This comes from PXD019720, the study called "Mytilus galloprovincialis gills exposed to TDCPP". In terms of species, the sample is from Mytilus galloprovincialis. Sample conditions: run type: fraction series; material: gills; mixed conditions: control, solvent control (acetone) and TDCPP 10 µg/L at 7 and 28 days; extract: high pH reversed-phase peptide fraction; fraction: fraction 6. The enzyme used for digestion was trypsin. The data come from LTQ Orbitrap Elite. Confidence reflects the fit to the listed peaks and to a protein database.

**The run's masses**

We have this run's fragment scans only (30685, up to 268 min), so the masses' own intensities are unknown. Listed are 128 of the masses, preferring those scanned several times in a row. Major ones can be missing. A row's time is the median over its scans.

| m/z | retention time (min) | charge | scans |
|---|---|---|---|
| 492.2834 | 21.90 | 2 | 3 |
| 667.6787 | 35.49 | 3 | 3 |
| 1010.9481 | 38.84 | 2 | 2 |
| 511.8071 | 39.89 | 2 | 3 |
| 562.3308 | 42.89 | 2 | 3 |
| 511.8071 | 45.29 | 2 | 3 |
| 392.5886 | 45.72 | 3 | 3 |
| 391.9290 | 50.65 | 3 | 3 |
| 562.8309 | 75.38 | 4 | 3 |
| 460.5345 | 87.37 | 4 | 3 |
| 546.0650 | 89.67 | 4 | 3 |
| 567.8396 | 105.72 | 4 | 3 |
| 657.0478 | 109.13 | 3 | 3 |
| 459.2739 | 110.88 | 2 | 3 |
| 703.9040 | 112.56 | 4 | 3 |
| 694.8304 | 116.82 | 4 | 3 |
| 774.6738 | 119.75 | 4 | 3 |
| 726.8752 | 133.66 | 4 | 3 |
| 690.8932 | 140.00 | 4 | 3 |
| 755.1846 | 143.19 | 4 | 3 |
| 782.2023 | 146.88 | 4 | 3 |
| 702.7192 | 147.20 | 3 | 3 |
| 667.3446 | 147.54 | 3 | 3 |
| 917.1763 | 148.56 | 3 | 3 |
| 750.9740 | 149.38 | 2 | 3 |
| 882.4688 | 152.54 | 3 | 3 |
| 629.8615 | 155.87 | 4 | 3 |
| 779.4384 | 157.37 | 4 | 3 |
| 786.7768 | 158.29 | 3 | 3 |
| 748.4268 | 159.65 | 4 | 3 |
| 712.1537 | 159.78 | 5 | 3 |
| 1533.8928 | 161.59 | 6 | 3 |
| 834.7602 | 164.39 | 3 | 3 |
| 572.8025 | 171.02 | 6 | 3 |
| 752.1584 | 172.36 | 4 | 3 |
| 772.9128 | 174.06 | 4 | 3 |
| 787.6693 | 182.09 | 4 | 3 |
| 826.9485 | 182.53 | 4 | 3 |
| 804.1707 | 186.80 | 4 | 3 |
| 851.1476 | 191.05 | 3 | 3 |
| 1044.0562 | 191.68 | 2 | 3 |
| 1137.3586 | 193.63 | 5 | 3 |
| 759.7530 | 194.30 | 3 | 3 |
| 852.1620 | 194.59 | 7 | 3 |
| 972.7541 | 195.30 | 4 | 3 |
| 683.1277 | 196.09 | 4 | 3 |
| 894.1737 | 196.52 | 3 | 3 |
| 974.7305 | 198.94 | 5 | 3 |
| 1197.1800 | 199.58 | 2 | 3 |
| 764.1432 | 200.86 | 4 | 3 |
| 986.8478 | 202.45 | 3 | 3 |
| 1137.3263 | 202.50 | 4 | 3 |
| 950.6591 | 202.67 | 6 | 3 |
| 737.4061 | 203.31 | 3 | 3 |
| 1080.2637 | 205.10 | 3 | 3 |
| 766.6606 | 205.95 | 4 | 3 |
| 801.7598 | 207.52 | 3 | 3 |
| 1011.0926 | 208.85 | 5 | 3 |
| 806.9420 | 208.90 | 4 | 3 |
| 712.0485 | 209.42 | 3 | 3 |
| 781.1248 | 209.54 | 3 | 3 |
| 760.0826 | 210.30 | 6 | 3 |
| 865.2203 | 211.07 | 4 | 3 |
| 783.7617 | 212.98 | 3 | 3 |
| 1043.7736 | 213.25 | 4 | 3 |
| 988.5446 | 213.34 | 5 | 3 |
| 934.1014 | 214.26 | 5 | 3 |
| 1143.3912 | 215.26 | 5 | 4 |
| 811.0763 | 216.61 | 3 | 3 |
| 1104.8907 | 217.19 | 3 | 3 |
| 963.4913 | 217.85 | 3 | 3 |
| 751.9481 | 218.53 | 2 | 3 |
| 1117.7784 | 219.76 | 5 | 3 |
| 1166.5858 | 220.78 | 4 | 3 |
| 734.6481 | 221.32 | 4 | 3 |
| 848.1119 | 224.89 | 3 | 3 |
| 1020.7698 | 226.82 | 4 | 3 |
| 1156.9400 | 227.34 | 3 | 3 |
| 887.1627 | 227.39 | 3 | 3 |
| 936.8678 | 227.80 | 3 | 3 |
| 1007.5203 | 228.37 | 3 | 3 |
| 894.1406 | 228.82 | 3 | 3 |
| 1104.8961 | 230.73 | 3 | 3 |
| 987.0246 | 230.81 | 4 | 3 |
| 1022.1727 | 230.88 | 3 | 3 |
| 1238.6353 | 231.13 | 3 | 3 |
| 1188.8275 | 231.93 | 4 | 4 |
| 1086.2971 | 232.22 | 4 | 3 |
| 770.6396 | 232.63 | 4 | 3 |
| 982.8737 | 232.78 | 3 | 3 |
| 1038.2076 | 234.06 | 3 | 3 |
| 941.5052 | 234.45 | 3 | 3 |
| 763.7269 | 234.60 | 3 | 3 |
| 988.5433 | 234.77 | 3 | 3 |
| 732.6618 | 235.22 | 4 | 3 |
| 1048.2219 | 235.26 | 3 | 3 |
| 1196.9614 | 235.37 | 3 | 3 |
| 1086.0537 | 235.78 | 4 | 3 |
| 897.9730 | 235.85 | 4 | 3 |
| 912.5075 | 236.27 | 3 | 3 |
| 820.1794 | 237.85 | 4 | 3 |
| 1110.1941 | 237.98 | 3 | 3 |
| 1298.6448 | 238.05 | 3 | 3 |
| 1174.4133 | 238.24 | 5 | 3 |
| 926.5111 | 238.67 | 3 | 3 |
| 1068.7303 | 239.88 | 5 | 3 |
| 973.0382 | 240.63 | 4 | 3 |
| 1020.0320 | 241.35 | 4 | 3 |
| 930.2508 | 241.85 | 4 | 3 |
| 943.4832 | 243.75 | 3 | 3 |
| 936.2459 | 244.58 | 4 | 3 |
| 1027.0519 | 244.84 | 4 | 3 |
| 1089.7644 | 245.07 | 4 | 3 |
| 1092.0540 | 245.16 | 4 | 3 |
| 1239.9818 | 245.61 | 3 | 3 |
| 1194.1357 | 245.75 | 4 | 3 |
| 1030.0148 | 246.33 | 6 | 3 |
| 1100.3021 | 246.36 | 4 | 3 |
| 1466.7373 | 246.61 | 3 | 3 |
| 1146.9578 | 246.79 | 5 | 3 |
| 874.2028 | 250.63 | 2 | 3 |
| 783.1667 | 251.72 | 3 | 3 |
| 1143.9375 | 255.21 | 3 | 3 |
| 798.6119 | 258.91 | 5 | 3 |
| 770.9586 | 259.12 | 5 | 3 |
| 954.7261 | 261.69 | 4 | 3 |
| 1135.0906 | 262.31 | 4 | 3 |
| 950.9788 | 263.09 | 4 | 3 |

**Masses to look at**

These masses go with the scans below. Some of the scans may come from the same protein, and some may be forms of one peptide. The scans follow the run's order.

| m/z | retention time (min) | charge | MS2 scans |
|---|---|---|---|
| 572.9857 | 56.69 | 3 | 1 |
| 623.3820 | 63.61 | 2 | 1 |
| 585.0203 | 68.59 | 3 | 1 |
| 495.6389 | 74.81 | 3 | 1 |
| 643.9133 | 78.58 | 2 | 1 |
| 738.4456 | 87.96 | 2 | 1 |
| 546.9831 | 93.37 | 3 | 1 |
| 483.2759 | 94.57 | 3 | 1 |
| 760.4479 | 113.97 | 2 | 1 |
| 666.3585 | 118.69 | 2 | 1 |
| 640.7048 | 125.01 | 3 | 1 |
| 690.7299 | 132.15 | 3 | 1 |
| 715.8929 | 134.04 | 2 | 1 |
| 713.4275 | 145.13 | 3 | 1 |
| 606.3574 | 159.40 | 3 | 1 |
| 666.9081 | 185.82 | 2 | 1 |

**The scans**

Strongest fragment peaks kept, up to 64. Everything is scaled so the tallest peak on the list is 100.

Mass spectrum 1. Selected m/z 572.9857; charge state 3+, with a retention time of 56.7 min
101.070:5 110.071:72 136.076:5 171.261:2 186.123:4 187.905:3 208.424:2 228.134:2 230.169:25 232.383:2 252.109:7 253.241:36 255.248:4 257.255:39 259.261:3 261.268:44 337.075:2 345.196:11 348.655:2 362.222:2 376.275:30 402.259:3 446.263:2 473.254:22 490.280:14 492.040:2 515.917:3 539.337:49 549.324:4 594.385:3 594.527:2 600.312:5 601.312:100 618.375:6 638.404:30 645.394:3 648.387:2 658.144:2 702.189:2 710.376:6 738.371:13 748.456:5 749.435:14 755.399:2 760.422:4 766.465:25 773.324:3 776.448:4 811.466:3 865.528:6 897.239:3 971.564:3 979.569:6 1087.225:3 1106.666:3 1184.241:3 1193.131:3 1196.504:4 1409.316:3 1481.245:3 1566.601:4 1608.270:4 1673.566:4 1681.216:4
Top candidate: (tmt)-DQQHNVQVYK(tmt), almost certain, 99%
From: Adducin (MGAL_10B092214, A0A8B6HF54)
Peaks accounted for:
601.31,b3+
110.07,H immonium
539.34,y2+
638.40,y3+
376.28,y1+
230.17,tag ion
766.47,y4+
473.25,b2+
749.44,y4-NH3+
738.37,b4+
345.20,b1+
252.11,int(HN)
979.57,y6+
865.53,y5+
710.38,a4+
101.07,Q immonium
136.08,Y immonium
748.46,y4-H2O+
228.13,int(VQ)

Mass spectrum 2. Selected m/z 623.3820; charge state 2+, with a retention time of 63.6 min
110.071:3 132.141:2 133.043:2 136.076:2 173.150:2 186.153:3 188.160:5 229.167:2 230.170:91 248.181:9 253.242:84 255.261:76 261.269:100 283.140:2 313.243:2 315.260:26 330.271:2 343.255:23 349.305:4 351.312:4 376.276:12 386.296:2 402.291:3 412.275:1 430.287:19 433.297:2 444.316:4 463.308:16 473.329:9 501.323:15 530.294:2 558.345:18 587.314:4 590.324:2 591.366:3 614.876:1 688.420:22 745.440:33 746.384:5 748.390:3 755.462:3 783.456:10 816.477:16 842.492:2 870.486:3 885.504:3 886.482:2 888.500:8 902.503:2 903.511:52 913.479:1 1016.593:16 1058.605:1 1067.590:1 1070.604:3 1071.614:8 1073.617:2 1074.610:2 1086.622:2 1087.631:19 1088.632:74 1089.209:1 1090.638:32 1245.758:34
Top candidate: (tmt)-ISAGPQSK(tmt), almost certain, 99%
From: Adducin (MGAL_10B092214, A0A8B6HF54)
Peaks accounted for:
230.17,tag ion
903.51,y7+
1245.76,precursor+
745.44,y5+
315.26,a1+
343.26,b1+
688.42,y4+
430.29,b2+
558.35,b4+
463.31,y2+
816.48,y6+
501.32,b3+
376.28,y1+
783.46,b6+
473.33,a3+
591.37,y3+
885.50,y7-H2O+
870.49,b7+
755.46,a6+
402.29,a2+
842.49,a7+
886.48,y7-NH3+
283.14,int(GPQ)
412.28,b2-H2O+

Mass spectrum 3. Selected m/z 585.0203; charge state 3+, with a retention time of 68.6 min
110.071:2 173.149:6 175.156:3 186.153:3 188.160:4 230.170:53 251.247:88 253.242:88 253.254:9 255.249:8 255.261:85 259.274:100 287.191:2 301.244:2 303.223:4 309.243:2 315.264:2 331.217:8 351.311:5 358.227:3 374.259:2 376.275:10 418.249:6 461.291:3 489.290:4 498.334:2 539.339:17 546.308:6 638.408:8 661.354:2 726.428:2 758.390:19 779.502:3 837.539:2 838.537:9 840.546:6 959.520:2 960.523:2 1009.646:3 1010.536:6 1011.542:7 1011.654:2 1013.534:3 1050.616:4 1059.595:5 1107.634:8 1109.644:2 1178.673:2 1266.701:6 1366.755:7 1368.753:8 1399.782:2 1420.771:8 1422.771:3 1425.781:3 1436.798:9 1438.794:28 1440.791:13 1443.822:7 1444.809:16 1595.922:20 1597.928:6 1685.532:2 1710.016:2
Top candidate: (tmt)-TSAGPDK(tmt)VYK(tmt), highly likely, 90%
From: Uncharacterized protein (MGAL_10B091240, A0A8B6BMA1)
Peaks accounted for:
230.17,tag ion
758.39,b6+
539.34,y2+
376.28,y1+
638.41,y3+
331.22,b1+
418.25,b2+
546.31,b4+
489.29,b3+
303.22,a1+
461.29,a3+
498.33,y4++

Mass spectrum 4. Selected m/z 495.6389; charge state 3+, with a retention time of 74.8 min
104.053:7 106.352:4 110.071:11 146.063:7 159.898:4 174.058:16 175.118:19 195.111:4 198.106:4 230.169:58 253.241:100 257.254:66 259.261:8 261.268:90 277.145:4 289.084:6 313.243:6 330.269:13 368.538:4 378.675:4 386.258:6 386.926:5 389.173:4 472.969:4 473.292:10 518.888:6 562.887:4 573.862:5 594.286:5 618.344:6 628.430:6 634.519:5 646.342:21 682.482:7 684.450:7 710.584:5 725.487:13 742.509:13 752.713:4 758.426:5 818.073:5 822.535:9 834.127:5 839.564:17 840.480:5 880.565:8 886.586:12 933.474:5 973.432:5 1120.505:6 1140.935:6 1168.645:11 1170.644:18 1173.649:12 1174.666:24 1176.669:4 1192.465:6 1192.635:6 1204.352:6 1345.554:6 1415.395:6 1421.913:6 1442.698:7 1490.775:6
Top candidate: (ac)-MDK(tmt)PPIK(tmt)R, more likely than not, 80%
From: Kynureninase (KYNU, A0A8B6D2X9), if the peptide is right
Peaks accounted for:
230.17,tag ion
646.34,b3+
175.12,y1+
839.56,y5+
174.06,b1+
742.51,y4+
725.49,y4-NH3+
822.54,y5-NH3+
104.05,M immonium
146.06,a1+
618.34,a3+
289.08,b2+
628.43,y3-NH3+

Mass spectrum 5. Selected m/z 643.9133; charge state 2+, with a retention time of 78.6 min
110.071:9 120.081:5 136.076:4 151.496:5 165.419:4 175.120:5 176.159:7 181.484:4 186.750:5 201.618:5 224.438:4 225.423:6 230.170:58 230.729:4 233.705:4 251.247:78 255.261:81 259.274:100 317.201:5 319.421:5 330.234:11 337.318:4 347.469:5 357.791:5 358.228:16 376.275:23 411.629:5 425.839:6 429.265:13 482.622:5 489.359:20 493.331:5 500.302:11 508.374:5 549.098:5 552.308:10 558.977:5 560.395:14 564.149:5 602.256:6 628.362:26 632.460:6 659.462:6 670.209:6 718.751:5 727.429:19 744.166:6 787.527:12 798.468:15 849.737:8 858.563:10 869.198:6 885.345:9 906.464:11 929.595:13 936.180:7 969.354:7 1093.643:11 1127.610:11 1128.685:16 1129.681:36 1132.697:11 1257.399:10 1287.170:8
Top candidate: (tmt)-QAAQVALK(tmt), almost certain, 99%
From: Pyridine nucleotide-disulfide oxidoreductase domain-containing protein 2 (MGAL_10B050469, A0A8B6HIQ6)
Peaks accounted for:
230.17,tag ion
628.36,b4+
376.28,y1+
489.36,y2+
727.43,b5+
358.23,b1+
798.47,b6+
560.40,y3+
429.27,b2+
929.60,y7+
787.53,y5+
500.30,b3+
330.23,y4++
858.56,y6+
659.46,y4+

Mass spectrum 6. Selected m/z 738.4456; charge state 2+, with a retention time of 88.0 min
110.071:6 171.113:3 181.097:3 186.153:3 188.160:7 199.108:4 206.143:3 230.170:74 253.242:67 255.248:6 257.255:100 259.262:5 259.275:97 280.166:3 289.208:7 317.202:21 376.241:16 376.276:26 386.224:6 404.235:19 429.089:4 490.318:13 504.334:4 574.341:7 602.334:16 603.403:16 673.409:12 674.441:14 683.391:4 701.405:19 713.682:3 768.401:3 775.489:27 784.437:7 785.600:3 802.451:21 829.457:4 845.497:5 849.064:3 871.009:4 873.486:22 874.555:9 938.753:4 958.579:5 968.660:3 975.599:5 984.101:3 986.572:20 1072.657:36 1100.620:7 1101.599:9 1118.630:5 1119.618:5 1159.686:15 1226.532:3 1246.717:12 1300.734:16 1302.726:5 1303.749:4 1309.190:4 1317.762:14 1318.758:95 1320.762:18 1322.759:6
Top candidate: (tmt)-SSPTVTALNK(tmt), almost certain, 99%
From: Cytosolic Fe-S cluster assembly factor NUBP2 homolog (MGAL_10B049070, A0A8B6G1H5)
Peaks accounted for:
230.17,tag ion
1072.66,y8+
775.49,y5+
376.28,y1+
873.49,b7+
317.20,b1+
802.45,b6+
986.57,b8+
701.41,b5+
404.24,b2+
603.40,y3+
376.24,a2+
602.33,b4+
1159.69,y9+
674.44,y4+
490.32,y2+
673.41,a5+
874.56,y6+
1100.62,b9+
289.21,a1+
784.44,b6-H2O+
574.34,a4+
386.22,b2-H2O+
845.50,a7+
975.60,y7+
958.58,y7-NH3+
683.39,b5-H2O+

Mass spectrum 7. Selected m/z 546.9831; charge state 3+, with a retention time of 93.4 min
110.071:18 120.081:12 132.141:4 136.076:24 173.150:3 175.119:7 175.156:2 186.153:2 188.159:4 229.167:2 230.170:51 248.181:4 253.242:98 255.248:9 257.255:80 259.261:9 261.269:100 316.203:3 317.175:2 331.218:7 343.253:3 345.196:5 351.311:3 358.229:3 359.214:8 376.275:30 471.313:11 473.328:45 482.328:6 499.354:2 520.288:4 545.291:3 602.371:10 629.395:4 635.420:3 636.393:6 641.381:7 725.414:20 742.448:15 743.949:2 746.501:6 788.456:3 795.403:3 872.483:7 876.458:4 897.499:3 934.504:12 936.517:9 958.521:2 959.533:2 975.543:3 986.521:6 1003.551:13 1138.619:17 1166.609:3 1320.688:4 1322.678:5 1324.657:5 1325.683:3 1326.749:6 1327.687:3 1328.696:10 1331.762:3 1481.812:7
Top candidate: (tmt)-LRQDFNYPK(tmt), almost certain, 99%
From: Kynureninase (KYNU, A0A8B6D2X9)
Peaks accounted for:
230.17,tag ion
473.33,y2+
376.28,y1+
136.08,Y immonium
725.41,b4-NH3+
1138.62,a7+
742.45,b4+
1003.55,b6+
120.08,F immonium
872.48,b5-NH3+
986.52,b6-NH3+
636.39,y3+
482.33,b2-NH3+
897.50,y5+
343.25,b1+
1166.61,b7+
499.35,b2+

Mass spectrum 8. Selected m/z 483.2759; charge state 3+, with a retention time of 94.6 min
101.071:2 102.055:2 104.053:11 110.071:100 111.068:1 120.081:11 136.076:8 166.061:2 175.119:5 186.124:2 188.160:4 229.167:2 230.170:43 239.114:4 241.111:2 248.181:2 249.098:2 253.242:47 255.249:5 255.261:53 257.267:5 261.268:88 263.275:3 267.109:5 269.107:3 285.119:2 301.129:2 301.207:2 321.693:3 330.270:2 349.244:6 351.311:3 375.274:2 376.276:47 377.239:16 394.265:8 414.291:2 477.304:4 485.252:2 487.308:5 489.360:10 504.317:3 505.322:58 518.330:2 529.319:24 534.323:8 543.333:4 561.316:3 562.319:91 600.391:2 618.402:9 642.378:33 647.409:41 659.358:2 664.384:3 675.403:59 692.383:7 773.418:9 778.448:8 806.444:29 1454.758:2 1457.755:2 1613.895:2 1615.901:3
Top candidate: (tmt)-FQGLMHEK(tmt), almost certain, 99%
From: NIPSNAP domain-containing protein (MGAL_10B048721, A0A8B6HP87)
Peaks accounted for:
110.07,H immonium
562.32,b3+
675.40,b4+
505.32,y2+
376.28,y1+
230.17,tag ion
647.41,a4+
642.38,y3+
806.44,b5+
377.24,b1+
120.08,F immonium
104.05,M immonium
773.42,y4+
778.45,a5+
534.32,a3+
349.24,a1+
267.11,int(HE)
487.31,y2-H2O+
239.11,int(HE-CO)
477.30,a2+
269.11,int(MH)
321.69,y3++
241.11,int(MH-CO)
101.07,Q immonium
102.06,E immonium
249.10,int(HE-H2O)

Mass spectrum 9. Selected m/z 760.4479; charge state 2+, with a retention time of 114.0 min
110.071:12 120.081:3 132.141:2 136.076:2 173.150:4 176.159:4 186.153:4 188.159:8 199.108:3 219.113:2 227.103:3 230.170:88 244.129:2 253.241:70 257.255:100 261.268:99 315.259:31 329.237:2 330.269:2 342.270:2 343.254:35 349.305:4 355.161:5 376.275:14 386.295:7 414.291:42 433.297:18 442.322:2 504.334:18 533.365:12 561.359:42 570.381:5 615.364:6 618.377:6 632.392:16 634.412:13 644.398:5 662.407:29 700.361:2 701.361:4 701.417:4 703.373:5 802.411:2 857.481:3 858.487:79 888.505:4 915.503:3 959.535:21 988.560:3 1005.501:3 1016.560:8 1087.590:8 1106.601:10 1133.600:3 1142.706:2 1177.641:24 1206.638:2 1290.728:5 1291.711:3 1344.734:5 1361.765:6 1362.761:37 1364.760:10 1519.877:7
Top candidate: (tmt)-IAFTPEQAGK(tmt), more likely than not, 75%
Peaks accounted for:
230.17,tag ion
858.49,y6+
414.29,b2+
561.36,b3+
343.25,b1+
315.26,a1+
662.41,b4+
1177.64,y9+
959.54,y7+
433.30,y2+
504.33,y3+
632.39,y4+
376.28,y1+
634.41,a4+
533.37,a3+
1106.60,y8+
1016.56,b7+
1087.59,b8+
1519.88,precursor+
386.30,a2+
615.36,y4-NH3+
355.16,int(PEQ)
644.40,b4-H2O+
888.51,b6+
227.10,int(PE)
120.08,F immonium
199.11,int(TP)
988.56,a7+
219.11,int(AF)

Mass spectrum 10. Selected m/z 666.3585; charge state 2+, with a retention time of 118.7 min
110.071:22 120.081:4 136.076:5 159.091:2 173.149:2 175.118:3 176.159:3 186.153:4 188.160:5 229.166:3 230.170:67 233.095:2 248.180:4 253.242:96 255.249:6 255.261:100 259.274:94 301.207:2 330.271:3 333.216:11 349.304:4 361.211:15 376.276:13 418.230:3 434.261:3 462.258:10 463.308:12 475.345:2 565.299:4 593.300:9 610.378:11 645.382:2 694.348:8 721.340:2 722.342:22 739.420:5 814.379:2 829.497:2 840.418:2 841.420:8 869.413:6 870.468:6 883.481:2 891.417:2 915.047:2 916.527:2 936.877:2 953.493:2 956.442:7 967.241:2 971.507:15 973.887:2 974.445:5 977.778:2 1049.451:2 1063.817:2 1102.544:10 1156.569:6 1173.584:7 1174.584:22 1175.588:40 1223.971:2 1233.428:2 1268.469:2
Top candidate: (tmt)-MTMEFSK(tmt), almost certain, 99%
From: Uncharacterized protein (MGAL_10B091240, A0A8B6BMA1)
Peaks accounted for:
230.17,tag ion
722.34,b4+
971.51,y6+
361.21,b1+
376.28,y1+
463.31,y2+
610.38,y3+
333.22,a1+
462.26,b2+
593.30,b3+
841.42,a5+
694.35,a4+
956.44,b6+
869.41,b5+
870.47,y5+
739.42,y4+
565.30,a3+
120.08,F immonium
434.26,a2+
953.49,y6-H2O+

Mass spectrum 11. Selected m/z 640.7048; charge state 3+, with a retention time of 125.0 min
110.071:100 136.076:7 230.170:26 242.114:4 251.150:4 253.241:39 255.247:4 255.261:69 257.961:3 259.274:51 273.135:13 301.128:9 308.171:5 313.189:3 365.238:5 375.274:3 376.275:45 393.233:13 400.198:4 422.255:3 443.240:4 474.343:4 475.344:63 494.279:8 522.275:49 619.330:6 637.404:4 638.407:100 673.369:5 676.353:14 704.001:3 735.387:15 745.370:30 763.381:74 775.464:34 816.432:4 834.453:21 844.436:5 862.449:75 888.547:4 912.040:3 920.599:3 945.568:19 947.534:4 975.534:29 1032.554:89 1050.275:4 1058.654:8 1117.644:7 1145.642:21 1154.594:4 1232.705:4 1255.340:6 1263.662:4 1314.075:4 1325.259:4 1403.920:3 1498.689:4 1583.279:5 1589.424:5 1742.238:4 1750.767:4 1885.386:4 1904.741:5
Top candidate: (tmt)-YEPGSVIGLHYVK(tmt), more likely than not, 75%
Peaks accounted for:
110.07,H immonium
638.41,y3+
1032.55,b8+
862.45,b6+
763.38,b5+
475.34,y2+
522.28,b2+
376.28,y1+
775.46,y4+
745.37,b5-H2O+
975.53,b7+
230.17,tag ion
834.45,a6+
1145.64,b9+
945.57,y6+
735.39,a5+
676.35,b4+
273.14,int(HY-CO)
393.23,b1+
301.13,int(HY)
1058.65,y7+
494.28,a2+
136.08,Y immonium
1117.64,a9+
619.33,b3+
365.24,a1+
844.44,b6-H2O+
308.17,int(GLH)
947.53,a7+
400.20,int(HYV)
888.55,y5+
251.15,int(LH)
242.11,int(PGS)

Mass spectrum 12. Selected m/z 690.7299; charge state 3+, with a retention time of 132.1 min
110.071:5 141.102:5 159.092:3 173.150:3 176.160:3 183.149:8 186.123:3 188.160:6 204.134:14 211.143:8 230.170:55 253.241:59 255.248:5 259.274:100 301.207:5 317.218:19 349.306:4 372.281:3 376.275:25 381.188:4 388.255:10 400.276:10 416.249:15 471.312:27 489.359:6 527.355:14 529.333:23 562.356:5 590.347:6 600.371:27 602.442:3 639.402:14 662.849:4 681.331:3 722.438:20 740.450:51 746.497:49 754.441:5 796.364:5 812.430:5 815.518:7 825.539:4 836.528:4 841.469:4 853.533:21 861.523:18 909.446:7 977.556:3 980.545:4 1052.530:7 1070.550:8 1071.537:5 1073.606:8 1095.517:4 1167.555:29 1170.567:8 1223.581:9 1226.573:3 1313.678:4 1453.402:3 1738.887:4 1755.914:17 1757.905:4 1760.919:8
Top candidate: unassigned

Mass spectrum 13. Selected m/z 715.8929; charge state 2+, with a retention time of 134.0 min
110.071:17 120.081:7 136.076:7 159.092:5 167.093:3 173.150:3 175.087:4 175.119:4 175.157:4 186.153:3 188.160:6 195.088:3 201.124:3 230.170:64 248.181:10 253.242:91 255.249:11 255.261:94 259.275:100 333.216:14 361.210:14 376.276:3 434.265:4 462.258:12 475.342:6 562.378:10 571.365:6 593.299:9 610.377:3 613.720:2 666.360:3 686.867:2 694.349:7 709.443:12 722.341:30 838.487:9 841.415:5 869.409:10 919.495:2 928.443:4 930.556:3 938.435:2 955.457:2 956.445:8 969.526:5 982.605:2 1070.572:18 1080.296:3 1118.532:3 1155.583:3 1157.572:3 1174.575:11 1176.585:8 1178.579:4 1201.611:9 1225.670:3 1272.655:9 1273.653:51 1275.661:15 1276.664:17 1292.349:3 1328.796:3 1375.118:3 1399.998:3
Relative to scan 10, the neutral mass is about 99.07 Da heavier. Recurring here: that scan's b1+, b2+, b3+, b4+, b5+ and b6+. Shifted by that mass: scan 10's y1+ to 475.34 (y2+ here), y2+ to 562.38 (y3+ here), y3+ to 709.44 (y4+ here), y4+ to 838.49 (y5+ here), y5+ to 969.53 (y6+ here).
Top candidate: (tmt)-MTMEFSK(tmt)V, almost certain, 99%
From: Uncharacterized protein (MGAL_10B091240, A0A8B6BMA1)
Peaks accounted for:
230.17,tag ion
722.34,b4+
1070.57,y7+
333.22,a1+
361.21,b1+
709.44,y4+
462.26,b2+
869.41,b5+
562.38,y3+
593.30,b3+
838.49,y5+
956.45,b6+
120.08,F immonium
694.35,a4+
475.34,y2+
969.53,y6+
841.42,a5+
928.44,a6+
434.27,a2+
938.44,b6-H2O+

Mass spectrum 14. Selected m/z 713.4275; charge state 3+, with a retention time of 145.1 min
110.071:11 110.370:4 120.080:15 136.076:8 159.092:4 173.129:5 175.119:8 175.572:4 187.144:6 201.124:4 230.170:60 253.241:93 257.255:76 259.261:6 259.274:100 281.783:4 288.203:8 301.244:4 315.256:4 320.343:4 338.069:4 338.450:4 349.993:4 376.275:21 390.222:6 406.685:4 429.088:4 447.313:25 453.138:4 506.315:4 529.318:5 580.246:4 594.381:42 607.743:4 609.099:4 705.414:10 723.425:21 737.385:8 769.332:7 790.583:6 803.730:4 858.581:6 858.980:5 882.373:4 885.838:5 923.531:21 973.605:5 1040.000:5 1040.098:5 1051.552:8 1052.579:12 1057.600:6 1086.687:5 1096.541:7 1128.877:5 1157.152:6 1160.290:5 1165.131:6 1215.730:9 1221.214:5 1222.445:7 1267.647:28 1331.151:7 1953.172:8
Top candidate: (tmt)-K(tmt)EGLSIESLEFAK(tmt), almost certain, 99%
From: Kynureninase (KYNU, A0A8B6D2X9)
Peaks accounted for:
230.17,tag ion
594.38,y3+
447.31,y2+
376.28,y1+
723.43,y4+
923.53,y6+
120.08,F immonium
1052.58,y7+
705.41,y4-H2O+
1215.73,b7+
973.61,b5+
1086.69,b6+

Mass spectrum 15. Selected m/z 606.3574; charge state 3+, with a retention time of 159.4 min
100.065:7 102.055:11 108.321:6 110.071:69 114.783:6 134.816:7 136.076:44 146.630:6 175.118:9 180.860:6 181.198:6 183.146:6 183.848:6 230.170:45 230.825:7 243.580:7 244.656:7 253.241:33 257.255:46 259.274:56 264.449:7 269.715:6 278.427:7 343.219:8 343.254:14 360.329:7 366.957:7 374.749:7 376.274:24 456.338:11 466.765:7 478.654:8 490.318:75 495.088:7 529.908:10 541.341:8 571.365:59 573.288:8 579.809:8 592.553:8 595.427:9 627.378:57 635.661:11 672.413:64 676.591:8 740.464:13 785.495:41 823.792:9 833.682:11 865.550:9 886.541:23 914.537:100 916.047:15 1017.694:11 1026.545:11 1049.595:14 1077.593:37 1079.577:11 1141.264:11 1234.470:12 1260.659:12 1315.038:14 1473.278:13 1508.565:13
Top candidate: (tmt)-LLDTLEYLHNK(tmt), almost certain, 99%
From: non-specific serine/threonine protein kinase (MGAL_10B013863, A0A8B6E3Z5)
Peaks accounted for:
914.54,b6+
490.32,y2+
110.07,H immonium
672.41,b4+
571.37,b3+
627.38,y3+
230.17,tag ion
136.08,Y immonium
785.50,b5+
1077.59,b7+
376.27,y1+
886.54,a6+
343.25,b1+
740.46,y4+
102.06,E immonium
456.34,b2+

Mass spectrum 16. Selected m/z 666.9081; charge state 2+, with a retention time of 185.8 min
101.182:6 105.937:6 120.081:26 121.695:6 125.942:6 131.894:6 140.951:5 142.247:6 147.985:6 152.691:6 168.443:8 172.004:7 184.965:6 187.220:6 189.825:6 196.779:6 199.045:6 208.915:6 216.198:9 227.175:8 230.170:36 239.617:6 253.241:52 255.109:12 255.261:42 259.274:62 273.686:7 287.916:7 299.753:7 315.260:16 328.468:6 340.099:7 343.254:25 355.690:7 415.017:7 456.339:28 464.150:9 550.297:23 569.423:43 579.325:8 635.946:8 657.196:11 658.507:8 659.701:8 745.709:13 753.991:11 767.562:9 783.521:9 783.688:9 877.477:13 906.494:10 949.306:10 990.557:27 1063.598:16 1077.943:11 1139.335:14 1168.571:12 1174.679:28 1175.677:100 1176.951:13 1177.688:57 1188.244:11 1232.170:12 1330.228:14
Top candidate: (tmt)-LILVDRDFL, less likely, 35%
From: Cytosolic Fe-S cluster assembly factor NUBP2 homolog (MGAL_10B049070, A0A8B6G1H5), if the peptide is right
Peaks accounted for:
569.42,b3+
230.17,tag ion
456.34,b2+
990.56,y8+
120.08,F immonium
343.25,b1+
550.30,y4+
315.26,a1+
877.48,y7+
783.52,b5+

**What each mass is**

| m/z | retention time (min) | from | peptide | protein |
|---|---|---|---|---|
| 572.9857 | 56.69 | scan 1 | (tmt)-DQQHNVQVYK(tmt) | Adducin (A0A8B6HF54) |
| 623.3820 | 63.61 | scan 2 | (tmt)-ISAGPQSK(tmt) | Adducin (A0A8B6HF54) |
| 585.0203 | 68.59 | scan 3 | (tmt)-TSAGPDK(tmt)VYK(tmt) | Uncharacterized protein (A0A8B6BMA1) |
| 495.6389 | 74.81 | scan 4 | (ac)-MDK(tmt)PPIK(tmt)R (uncertain) | KYNU, if the peptide is right |
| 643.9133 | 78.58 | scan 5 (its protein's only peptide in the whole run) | (tmt)-QAAQVALK(tmt) | Pyridine nucleotide-disulfide oxidoreductase domain-containing protein 2 (A0A8B6HIQ6) (rests on one peptide) |
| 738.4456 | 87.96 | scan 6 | (tmt)-SSPTVTALNK(tmt) | Cytosolic Fe-S cluster assembly factor NUBP2 homolog (A0A8B6G1H5) |
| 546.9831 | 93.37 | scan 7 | (tmt)-LRQDFNYPK(tmt) | KYNU |
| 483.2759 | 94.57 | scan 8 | (tmt)-FQGLMHEK(tmt) | NIPSNAP domain-containing protein (A0A8B6HP87) |
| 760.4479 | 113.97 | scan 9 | (tmt)-IAFTPEQAGK(tmt) (uncertain) | - |
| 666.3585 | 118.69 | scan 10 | (tmt)-MTMEFSK(tmt) | Uncharacterized protein (A0A8B6BMA1) |
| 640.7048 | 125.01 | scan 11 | (tmt)-YEPGSVIGLHYVK(tmt) (uncertain) | - |
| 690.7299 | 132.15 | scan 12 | unlabelled | - |
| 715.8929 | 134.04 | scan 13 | (tmt)-MTMEFSK(tmt)V | Uncharacterized protein (A0A8B6BMA1) |
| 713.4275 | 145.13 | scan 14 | (tmt)-K(tmt)EGLSIESLEFAK(tmt) | KYNU |
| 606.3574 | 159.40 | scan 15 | (tmt)-LLDTLEYLHNK(tmt) | non-specific serine/threonine protein kinase (A0A8B6E3Z5) |
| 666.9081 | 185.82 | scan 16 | (tmt)-LILVDRDFL (only a guess) | Cytosolic Fe-S cluster assembly factor NUBP2 homolog (A0A8B6G1H5), if the peptide is right |

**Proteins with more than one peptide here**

- Scans 1 and 2: 2 peptides of Adducin (MGAL_10B092214, A0A8B6HF54). These scans cover residues 514-521 and 768-777 of its 956 residues.
- Scans 3, 10 and 13: 3 peptides of Uncharacterized protein (MGAL_10B091240, A0A8B6BMA1). These scans cover residues 57-66 and 133-140 of its 140 residues.
- Scans 7 and 14: 2 peptides of Kynureninase (KYNU, A0A8B6D2X9). These scans cover residues 26-38 and 49-57 of its 482 residues. Scan 4 may belong here too.